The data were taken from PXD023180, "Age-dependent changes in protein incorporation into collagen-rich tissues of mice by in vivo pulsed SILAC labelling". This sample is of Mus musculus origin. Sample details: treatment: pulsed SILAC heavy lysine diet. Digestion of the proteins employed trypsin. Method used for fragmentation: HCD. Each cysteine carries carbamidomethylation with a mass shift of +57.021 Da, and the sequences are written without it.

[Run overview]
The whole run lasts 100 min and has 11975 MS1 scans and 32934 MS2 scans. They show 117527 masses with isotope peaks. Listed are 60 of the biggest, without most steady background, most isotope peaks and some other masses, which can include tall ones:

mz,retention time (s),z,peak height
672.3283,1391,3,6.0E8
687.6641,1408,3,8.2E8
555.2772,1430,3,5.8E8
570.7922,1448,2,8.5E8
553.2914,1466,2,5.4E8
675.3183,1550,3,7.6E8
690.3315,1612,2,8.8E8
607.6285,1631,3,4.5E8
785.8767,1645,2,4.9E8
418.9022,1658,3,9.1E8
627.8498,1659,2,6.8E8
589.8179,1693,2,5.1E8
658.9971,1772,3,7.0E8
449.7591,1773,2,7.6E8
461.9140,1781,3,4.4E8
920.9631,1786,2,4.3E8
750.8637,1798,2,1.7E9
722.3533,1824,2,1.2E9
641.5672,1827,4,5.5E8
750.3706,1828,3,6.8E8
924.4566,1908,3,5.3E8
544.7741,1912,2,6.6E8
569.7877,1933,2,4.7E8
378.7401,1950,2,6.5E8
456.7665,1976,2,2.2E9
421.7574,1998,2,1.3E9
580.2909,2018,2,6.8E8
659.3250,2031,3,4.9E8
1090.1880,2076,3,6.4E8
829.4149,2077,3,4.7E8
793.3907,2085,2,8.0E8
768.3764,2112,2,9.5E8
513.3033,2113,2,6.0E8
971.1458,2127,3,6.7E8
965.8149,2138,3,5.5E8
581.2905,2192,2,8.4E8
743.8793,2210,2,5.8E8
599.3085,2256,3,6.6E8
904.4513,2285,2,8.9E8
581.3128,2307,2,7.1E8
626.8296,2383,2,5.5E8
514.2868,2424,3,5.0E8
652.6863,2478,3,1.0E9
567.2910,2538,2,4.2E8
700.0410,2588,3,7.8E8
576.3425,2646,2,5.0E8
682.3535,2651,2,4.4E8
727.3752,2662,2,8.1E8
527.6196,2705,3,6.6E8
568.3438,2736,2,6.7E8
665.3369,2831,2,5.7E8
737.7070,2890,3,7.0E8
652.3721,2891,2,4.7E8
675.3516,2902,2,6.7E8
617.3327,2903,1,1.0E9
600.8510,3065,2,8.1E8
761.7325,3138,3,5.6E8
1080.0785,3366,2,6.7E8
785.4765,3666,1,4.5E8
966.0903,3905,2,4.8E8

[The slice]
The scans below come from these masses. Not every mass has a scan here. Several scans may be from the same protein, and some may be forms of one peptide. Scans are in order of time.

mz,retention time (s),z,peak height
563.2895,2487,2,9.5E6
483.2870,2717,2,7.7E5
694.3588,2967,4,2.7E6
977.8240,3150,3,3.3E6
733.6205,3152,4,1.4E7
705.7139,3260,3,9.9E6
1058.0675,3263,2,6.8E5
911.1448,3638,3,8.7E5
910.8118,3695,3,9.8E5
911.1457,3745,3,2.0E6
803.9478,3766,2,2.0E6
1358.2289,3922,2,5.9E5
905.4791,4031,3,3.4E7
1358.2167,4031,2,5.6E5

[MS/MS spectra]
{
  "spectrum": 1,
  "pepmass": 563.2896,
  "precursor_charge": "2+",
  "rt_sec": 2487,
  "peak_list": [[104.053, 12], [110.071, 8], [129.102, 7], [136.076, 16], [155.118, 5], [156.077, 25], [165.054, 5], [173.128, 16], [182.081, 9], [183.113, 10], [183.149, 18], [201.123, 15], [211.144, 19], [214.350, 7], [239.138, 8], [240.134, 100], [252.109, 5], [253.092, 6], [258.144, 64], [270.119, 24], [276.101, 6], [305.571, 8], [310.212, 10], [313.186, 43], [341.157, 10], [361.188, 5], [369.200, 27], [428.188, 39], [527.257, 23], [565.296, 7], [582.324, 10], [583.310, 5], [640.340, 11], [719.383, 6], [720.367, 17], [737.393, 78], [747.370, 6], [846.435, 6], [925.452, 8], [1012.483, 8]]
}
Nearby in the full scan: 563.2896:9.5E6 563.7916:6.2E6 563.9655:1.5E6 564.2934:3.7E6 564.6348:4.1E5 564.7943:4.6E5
Possible peptides:
  LSGMPLVSANH (0.99)
Protein: Collagen alpha-1(X) chain (Col10a1, Q05306)
Annotation:
240.134 → b3-18
737.393 → y7
258.144 → b3
428.188 → y4
369.200 → y7^2
156.077 → y1
270.119 → y2
527.257 → y5
211.144 → PL internal
183.149 → PL-28 internal
720.367 → y7-17
173.128 → a2
201.123 → b2
104.053 → imm(M)
640.340 → y6
183.113 → b2-18
310.212 → PLV internal
582.324 → PLVSAN internal
341.157 → y3
1012.483 → y10
110.071 → imm(H)
925.452 → y9
276.101 → SGM internal
719.383 → y7-18
253.092 → y2-17
252.109 → y2-18

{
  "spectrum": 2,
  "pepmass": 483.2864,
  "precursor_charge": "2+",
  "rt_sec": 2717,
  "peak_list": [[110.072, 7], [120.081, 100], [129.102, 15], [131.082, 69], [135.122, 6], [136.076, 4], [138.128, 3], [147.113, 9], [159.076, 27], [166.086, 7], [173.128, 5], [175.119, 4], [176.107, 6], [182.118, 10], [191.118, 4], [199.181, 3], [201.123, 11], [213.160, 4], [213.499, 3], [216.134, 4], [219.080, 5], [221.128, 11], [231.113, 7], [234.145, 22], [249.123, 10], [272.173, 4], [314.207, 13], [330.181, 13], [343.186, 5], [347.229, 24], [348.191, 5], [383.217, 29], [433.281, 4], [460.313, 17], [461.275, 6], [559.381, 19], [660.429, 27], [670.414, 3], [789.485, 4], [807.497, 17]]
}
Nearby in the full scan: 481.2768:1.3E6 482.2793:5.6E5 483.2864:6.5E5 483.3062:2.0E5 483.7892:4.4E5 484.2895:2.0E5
Possible peptides:
  SAFTVILSK (0.99)
Protein: Collagen alpha-1(X) chain (Col10a1, Q05306)
Annotation:
120.081 → imm(F)
131.082 → a2
159.076 → b2
660.429 → y6
347.229 → y3
234.145 → y2
559.381 → y5
807.497 → y7
460.313 → y4
129.102 → y1-18
314.207 → TVI internal
330.181 → FTV-18 internal
221.128 → FT-28 internal
201.123 → TV internal
249.123 → FT internal
147.113 → y1
231.113 → FT-18 internal
461.275 → FTVI internal
173.128 → TV-28 internal
348.191 → FTV internal
216.134 → y2-18
789.485 → y7-18
213.160 → VI internal

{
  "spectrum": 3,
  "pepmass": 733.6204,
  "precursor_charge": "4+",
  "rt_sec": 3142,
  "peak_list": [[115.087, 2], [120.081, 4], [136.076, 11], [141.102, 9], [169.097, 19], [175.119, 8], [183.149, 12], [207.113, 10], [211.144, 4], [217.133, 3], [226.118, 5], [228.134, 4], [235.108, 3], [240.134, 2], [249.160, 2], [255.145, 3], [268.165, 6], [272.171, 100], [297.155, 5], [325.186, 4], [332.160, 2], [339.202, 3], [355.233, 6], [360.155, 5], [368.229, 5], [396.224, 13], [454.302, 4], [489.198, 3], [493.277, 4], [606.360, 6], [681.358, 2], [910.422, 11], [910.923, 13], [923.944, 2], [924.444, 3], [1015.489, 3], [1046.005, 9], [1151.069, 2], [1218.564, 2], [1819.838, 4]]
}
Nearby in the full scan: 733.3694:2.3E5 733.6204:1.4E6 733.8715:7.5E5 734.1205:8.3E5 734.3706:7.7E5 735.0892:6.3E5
Possible peptides:
  AYPAVGAPIPFDEILYNRQQHYDPR selected as M+1 (0.90)
Protein: Collagen alpha-1(X) chain (Col10a1, Q05306)
Annotation:
272.171 → y2
169.097 → PA internal
396.224 → PAVGA internal
183.149 → PI-28 internal
136.076 → imm(Y)
207.113 → a2
141.102 → PA-28 internal
1046.005 → y16^2
175.119 → y1
268.165 → PAV internal
226.118 → GAP internal
360.155 → PFD internal
228.134 → AVG internal
120.081 → imm(F)
325.186 → PAVG internal
493.277 → PAVGAP internal
211.144 → PI internal
235.108 → b2
924.444 → y14^2 M+1
255.145 → y2-17
339.202 → GAPI internal
489.198 → PFDE internal
923.944 → y14^2
332.160 → b3
1151.069 → y18^2

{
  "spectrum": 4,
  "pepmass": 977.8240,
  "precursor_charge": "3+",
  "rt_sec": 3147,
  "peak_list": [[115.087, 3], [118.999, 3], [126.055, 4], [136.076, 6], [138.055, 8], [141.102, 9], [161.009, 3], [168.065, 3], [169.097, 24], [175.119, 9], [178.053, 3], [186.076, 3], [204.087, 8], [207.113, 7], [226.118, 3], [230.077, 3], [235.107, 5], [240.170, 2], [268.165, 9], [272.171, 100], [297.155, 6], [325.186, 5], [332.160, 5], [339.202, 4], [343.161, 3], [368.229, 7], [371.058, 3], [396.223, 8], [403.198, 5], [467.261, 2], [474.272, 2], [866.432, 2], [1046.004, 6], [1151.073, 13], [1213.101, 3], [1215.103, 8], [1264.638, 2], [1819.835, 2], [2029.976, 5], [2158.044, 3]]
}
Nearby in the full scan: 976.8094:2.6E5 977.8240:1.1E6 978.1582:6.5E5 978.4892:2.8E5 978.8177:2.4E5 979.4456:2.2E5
Possible peptides:
  AYPAVGAPIPFDEILYNRQQHYDPR selected as M+1 (0.90)
Protein: Collagen alpha-1(X) chain (Col10a1, Q05306)
Annotation:
272.171 → y2
169.097 → PA internal
1151.073 → y18^2
268.165 → PAV internal
175.119 → y1
141.102 → PA-28 internal
1215.103 → y20^2
396.223 → PAVGA internal
207.113 → a2
136.076 → imm(Y)
1046.004 → y16^2
332.160 → b3
325.186 → PAVG internal
235.107 → b2
403.198 → b4
339.202 → GAPI internal
226.118 → GAP internal
1264.638 → y21^2
866.432 → y13^2

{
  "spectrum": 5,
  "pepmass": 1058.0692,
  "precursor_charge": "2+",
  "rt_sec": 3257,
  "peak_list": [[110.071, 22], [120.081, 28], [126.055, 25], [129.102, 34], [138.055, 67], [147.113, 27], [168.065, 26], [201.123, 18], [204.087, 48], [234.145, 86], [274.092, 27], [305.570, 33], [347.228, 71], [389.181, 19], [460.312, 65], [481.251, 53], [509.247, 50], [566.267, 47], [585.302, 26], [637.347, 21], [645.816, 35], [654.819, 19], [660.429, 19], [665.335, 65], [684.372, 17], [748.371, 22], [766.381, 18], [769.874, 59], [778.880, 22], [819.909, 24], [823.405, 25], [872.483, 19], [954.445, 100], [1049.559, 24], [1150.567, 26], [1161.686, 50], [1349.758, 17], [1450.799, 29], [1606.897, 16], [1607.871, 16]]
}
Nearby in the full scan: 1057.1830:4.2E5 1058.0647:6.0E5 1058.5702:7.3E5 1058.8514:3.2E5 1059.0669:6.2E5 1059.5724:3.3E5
Compared with scan 2, the neutral mass is about 1149.57 Da heavier. The peaks in common include scan 2's y1, y2, y3, y4 and y6.
Possible peptides:
  VSANHGVTGMPVSAFTVILSK (0.99)
Protein: Collagen alpha-1(X) chain (Col10a1, Q05306)
Annotation:
954.445 → b10
234.145 → y2
347.228 → y3
460.312 → y4
665.335 → b7
769.874 → b16-18^2
481.251 → a5
509.247 → b5
1161.686 → y11
566.267 → b6
645.816 → b14-18^2
129.102 → y1-18
1450.799 → y14
120.081 → imm(F)
147.113 → y1
1150.567 → b12
823.405 → b9
1049.559 → precursor-17^2
778.880 → b16^2
110.071 → imm(H)
748.371 → b8-18
654.819 → b14^2
872.483 → y17^2
660.429 → y6
766.381 → b8
201.123 → VT internal
1349.758 → y13
1606.897 → y16

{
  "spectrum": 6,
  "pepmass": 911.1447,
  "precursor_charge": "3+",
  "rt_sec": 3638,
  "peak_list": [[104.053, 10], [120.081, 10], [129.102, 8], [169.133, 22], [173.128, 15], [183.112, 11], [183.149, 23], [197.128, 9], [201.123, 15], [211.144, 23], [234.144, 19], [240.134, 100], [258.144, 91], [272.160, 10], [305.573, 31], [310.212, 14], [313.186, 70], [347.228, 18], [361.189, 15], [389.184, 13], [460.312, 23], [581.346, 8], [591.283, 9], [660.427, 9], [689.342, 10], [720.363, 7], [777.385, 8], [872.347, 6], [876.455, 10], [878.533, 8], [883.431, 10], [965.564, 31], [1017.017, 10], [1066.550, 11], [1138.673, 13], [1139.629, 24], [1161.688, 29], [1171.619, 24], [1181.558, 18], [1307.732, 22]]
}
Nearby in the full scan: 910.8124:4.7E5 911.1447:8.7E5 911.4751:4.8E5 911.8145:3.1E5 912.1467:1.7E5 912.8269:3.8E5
Possible peptides:
  LSGMPLVSAN[+0.9840]HGVTGM[+15.9949]PVSAFTVILSK selected as M+1 (0.90)
Protein: Collagen alpha-1(X) chain (Col10a1, Q05306)
Annotation:
240.134 → b3-18
258.144 → b3
965.564 → y9
1161.688 → y11
1139.629 → y23-64^2
1171.619 → y23^2
183.149 → PL-28 internal
211.144 → PL internal
460.312 → y4
169.133 → PV-28 internal
234.144 → y2
347.228 → y3
361.189 → a4
173.128 → a2
201.123 → b2
310.212 → PLV internal
389.184 → b4
183.112 → b2-18
1066.550 → y21^2
120.081 → imm(F)
104.053 → imm(M)
1017.017 → y20^2
883.431 → b18^2
660.427 → y6
197.128 → PV internal
129.102 → y1-18
581.346 → y11^2
878.533 → y8

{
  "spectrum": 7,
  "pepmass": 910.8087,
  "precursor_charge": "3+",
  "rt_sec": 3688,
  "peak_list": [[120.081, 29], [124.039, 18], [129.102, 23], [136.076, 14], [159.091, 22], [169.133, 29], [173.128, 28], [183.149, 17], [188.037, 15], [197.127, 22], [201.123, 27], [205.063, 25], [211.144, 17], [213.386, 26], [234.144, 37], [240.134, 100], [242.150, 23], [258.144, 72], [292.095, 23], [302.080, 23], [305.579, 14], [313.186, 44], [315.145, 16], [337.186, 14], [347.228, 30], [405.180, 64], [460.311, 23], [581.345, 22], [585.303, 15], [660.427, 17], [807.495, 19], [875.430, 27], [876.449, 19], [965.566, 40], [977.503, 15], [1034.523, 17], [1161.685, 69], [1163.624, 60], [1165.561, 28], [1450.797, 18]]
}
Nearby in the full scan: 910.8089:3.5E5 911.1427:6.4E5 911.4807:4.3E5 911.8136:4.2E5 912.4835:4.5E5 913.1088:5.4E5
Against scan 5, the neutral mass is about 615.28 Da heavier. The peaks in common include scan 5's y2, y3, y4, y6, y11 and y14.
Possible peptides:
  LSGM[+15.9949]PLVSAN[+0.9840]HGVTGMPVSAFTVILSK (0.75)
Protein: Collagen alpha-1(X) chain (Col10a1, Q05306), if the peptide is right
Annotation:
240.134 → b3-18
258.144 → b3
1161.685 → y11
405.180 → b4
1163.624 → y23^2
965.566 → y9
234.144 → y2
347.228 → y3
169.133 → PV-28 internal
120.081 → imm(F)
173.128 → a2
201.123 → b2
205.063 → GM[+15.9949] internal
129.102 → y1-18
292.095 → SGM[+15.9949] internal
460.311 → y4
581.345 → y11^2
197.127 → PV internal
807.495 → y7
1450.797 → y14
211.144 → PL internal
183.149 → PL-28 internal
660.427 → y6

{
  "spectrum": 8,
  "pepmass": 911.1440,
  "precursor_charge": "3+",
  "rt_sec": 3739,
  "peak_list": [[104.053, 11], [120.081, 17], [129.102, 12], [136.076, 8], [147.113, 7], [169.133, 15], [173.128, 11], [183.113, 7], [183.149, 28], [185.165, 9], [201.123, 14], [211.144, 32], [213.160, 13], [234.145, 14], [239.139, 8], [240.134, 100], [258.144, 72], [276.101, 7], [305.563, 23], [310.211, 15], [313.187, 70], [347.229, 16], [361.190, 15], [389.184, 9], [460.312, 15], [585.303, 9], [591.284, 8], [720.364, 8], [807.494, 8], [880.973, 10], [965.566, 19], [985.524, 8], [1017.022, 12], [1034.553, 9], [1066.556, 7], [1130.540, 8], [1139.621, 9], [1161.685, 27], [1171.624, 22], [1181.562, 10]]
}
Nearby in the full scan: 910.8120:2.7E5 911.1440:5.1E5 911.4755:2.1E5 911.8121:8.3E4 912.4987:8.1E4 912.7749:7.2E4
Possible peptides:
  LSGMPLVSAN[+0.9840]HGVTGM[+15.9949]PVSAFTVILSK selected as M+1 (0.90)
Protein: Collagen alpha-1(X) chain (Col10a1, Q05306)
Annotation:
240.134 → b3-18
258.144 → b3
211.144 → PL internal
183.149 → PL-28 internal
1161.685 → y11
1171.624 → y23^2
965.566 → y9
120.081 → imm(F)
347.229 → y3
310.211 → PLV internal
361.190 → a4
460.312 → y4
201.123 → b2
234.145 → y2
213.160 → LV internal
129.102 → y1-18
1017.022 → y20^2
104.053 → imm(M)
173.128 → a2
389.184 → b4
185.165 → LV-28 internal
1034.553 → y21-64^2
1139.621 → y23-64^2
807.494 → y7
1066.556 → y21^2
276.101 → SGM internal
147.113 → y1
183.113 → b2-18

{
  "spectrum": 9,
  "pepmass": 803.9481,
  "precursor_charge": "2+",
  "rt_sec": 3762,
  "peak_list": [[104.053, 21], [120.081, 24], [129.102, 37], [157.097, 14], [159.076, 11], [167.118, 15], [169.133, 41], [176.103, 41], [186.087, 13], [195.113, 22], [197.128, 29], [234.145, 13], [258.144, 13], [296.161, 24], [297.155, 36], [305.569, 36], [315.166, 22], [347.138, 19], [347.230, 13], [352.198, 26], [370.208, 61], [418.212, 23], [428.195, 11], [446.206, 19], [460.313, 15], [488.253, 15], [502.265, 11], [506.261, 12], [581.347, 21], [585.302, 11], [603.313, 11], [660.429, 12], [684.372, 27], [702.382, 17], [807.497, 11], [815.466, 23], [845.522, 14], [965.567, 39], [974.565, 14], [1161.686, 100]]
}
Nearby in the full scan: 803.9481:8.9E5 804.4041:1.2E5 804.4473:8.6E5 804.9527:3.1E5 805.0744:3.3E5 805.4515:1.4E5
Compared with scan 5, this peptide measures about 508.24 Da lighter. Recurring here: scan 5's y2, y3, y4, y6 and y11. Shifted by that mass: scan 5's b7 to 157.097 (b2 here), b8 to 258.144 (b3 here), b9 to 315.166 (b4 here), b10 to 446.206 (b5 here).
Possible peptides:
  GVTGMPVSAFTVILSK (0.99)
Protein: Collagen alpha-1(X) chain (Col10a1, Q05306)
Annotation:
1161.686 → y11
169.133 → PV-28 internal
965.567 → y9
129.102 → a2
297.155 → b4-18
197.128 → PV internal
120.081 → imm(F)
418.212 → a5
315.166 → b4
581.347 → y11^2
104.053 → imm(M)
446.206 → b5
460.313 → y4
157.097 → b2
347.230 → y3
234.145 → y2
258.144 → b3
660.429 → y6
159.076 → TG internal
428.195 → b5-18
502.265 → PVSAF internal
807.497 → y7
603.313 → PVSAFT internal

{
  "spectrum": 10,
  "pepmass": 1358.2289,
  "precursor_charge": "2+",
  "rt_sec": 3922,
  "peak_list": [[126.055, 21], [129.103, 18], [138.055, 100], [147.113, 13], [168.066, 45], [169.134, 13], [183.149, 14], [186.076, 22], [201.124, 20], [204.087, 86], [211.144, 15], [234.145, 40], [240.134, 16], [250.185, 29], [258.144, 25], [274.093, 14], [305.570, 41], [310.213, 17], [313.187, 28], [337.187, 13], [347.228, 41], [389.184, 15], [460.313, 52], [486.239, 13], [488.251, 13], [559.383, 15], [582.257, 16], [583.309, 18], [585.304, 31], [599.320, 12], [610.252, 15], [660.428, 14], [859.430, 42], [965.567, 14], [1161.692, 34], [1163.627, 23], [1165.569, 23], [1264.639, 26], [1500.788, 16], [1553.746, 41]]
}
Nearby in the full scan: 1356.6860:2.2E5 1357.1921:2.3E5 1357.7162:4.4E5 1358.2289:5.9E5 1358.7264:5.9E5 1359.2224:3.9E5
Possible peptides:
  LSGMPLVSAN[+0.9840]HGVTGMPVSAFTVILSK selected as M+1 (0.90)
Protein: Collagen alpha-1(X) chain (Col10a1, Q05306)
Annotation:
460.313 → y4
1553.746 → b16
347.228 → y3
234.145 → y2
1161.692 → y11
1264.639 → b13
258.144 → b3
1165.569 → b12
1163.627 → y23^2
201.124 → b2
583.309 → PLVSAN[+0.9840] internal
129.103 → y1-18
310.213 → PLV internal
240.134 → b3-18
389.184 → b4
211.144 → PL internal
559.383 → y5
183.149 → PL-28 internal
965.567 → y9
660.428 → y6
486.239 → b5
147.113 → y1
599.320 → b6

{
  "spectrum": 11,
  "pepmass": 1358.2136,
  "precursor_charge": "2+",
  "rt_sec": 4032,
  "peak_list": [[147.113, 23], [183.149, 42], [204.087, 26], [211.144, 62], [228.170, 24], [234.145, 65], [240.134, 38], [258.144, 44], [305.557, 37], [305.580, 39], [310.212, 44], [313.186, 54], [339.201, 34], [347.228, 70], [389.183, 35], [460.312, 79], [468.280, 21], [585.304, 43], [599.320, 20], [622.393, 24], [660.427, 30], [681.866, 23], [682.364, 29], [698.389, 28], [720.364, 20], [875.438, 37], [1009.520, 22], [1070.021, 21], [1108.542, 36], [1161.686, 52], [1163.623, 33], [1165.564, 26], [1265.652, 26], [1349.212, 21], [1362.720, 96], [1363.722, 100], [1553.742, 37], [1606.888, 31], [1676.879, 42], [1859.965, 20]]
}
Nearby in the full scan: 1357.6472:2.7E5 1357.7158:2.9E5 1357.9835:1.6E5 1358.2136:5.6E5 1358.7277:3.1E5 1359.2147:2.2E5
Possible peptides:
  LSGMPLVSAN[+0.9840]HGVTGMPVSAFTVILSK selected as M+1 (0.90)
Protein: Collagen alpha-1(X) chain (Col10a1, Q05306)
Annotation:
460.312 → y4
347.228 → y3
234.145 → y2
211.144 → PL internal
1161.686 → y11
258.144 → b3
310.212 → PLV internal
183.149 → PL-28 internal
240.134 → b3-18
875.438 → b18^2
1553.742 → b16
1108.542 → b11
389.183 → b4
1163.623 → y23^2
1606.888 → y16
660.427 → y6
698.389 → b7
1165.564 → b12
147.113 → y1
1070.021 → b22-17^2
1349.212 → precursor-17^2
468.280 → PLVSA internal
599.320 → b6

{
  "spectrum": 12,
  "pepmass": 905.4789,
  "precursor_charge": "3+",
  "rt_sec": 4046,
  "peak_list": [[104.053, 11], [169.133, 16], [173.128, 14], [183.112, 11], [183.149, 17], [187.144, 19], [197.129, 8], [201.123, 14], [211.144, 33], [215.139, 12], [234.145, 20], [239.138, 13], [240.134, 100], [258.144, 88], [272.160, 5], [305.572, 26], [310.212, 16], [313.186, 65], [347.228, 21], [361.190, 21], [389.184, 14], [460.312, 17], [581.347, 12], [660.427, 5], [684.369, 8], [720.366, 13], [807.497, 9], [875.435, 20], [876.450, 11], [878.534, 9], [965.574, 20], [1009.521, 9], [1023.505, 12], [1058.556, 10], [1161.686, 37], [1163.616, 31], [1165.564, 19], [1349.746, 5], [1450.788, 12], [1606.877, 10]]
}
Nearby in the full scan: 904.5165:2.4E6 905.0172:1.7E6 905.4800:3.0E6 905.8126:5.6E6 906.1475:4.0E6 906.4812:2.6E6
Against scan 5, this peptide measures about 599.29 Da heavier. The peaks in common include scan 5's y2, y3, y4, y6, y11, y13, y14 and y16. Shifted by that mass: that scan's b6 to 1165.564 (b12 here).
Possible peptides:
  LSGMPLVSAN[+0.9840]HGVTGMPVSAFTVILSK (0.90)
Protein: Collagen alpha-1(X) chain (Col10a1, Q05306)
Annotation:
240.134 → b3-18
258.144 → b3
1161.686 → y11
211.144 → PL internal
1163.616 → y23^2
347.228 → y3
361.190 → a4
234.145 → y2
875.435 → b18^2
1165.564 → b12
460.312 → y4
183.149 → PL-28 internal
169.133 → PV-28 internal
310.212 → PLV internal
173.128 → a2
201.123 → b2
389.184 → b4
581.347 → y11^2
1450.788 → y14
183.112 → b2-18
104.053 → imm(M)
1606.877 → y16
1058.556 → y21^2
878.534 → y8
807.497 → y7
197.129 → PV internal
660.427 → y6
1349.746 → y13

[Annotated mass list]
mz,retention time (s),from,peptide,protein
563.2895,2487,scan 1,LSGMPLVSANH,Col10a1
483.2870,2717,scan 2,SAFTVILSK,Col10a1
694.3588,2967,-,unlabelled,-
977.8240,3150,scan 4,AYPAVGAPIPFDEILYNRQQHYDPR selected as M+1,Col10a1
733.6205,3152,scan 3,AYPAVGAPIPFDEILYNRQQHYDPR selected as M+1,Col10a1
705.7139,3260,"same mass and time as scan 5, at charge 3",VSANHGVTGMPVSAFTVILSK,Col10a1
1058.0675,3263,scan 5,VSANHGVTGMPVSAFTVILSK,Col10a1
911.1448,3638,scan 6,LSGMPLVSAN[+0.9840]HGVTGM[+15.9949]PVSAFTVILSK selected as M+1,Col10a1
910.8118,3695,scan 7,LSGM[+15.9949]PLVSAN[+0.9840]HGVTGMPVSAFTVILSK (uncertain),"Col10a1, if the peptide is right"
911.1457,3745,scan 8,LSGMPLVSAN[+0.9840]HGVTGM[+15.9949]PVSAFTVILSK selected as M+1,Col10a1
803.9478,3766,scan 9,GVTGMPVSAFTVILSK,Col10a1
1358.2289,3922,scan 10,LSGMPLVSAN[+0.9840]HGVTGMPVSAFTVILSK selected as M+1,Col10a1
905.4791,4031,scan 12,LSGMPLVSAN[+0.9840]HGVTGMPVSAFTVILSK,Col10a1
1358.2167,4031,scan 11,LSGMPLVSAN[+0.9840]HGVTGMPVSAFTVILSK selected as M+1,Col10a1

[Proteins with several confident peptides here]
- Scans 1, 2, 3, 4, 5, 6, 8, 9, 10, 11 and 12: 6 peptides of Collagen alpha-1(X) chain (Col10a1, Q05306). These scans cover residues 534-585 of its 680 residues. Scan 7 may belong here too.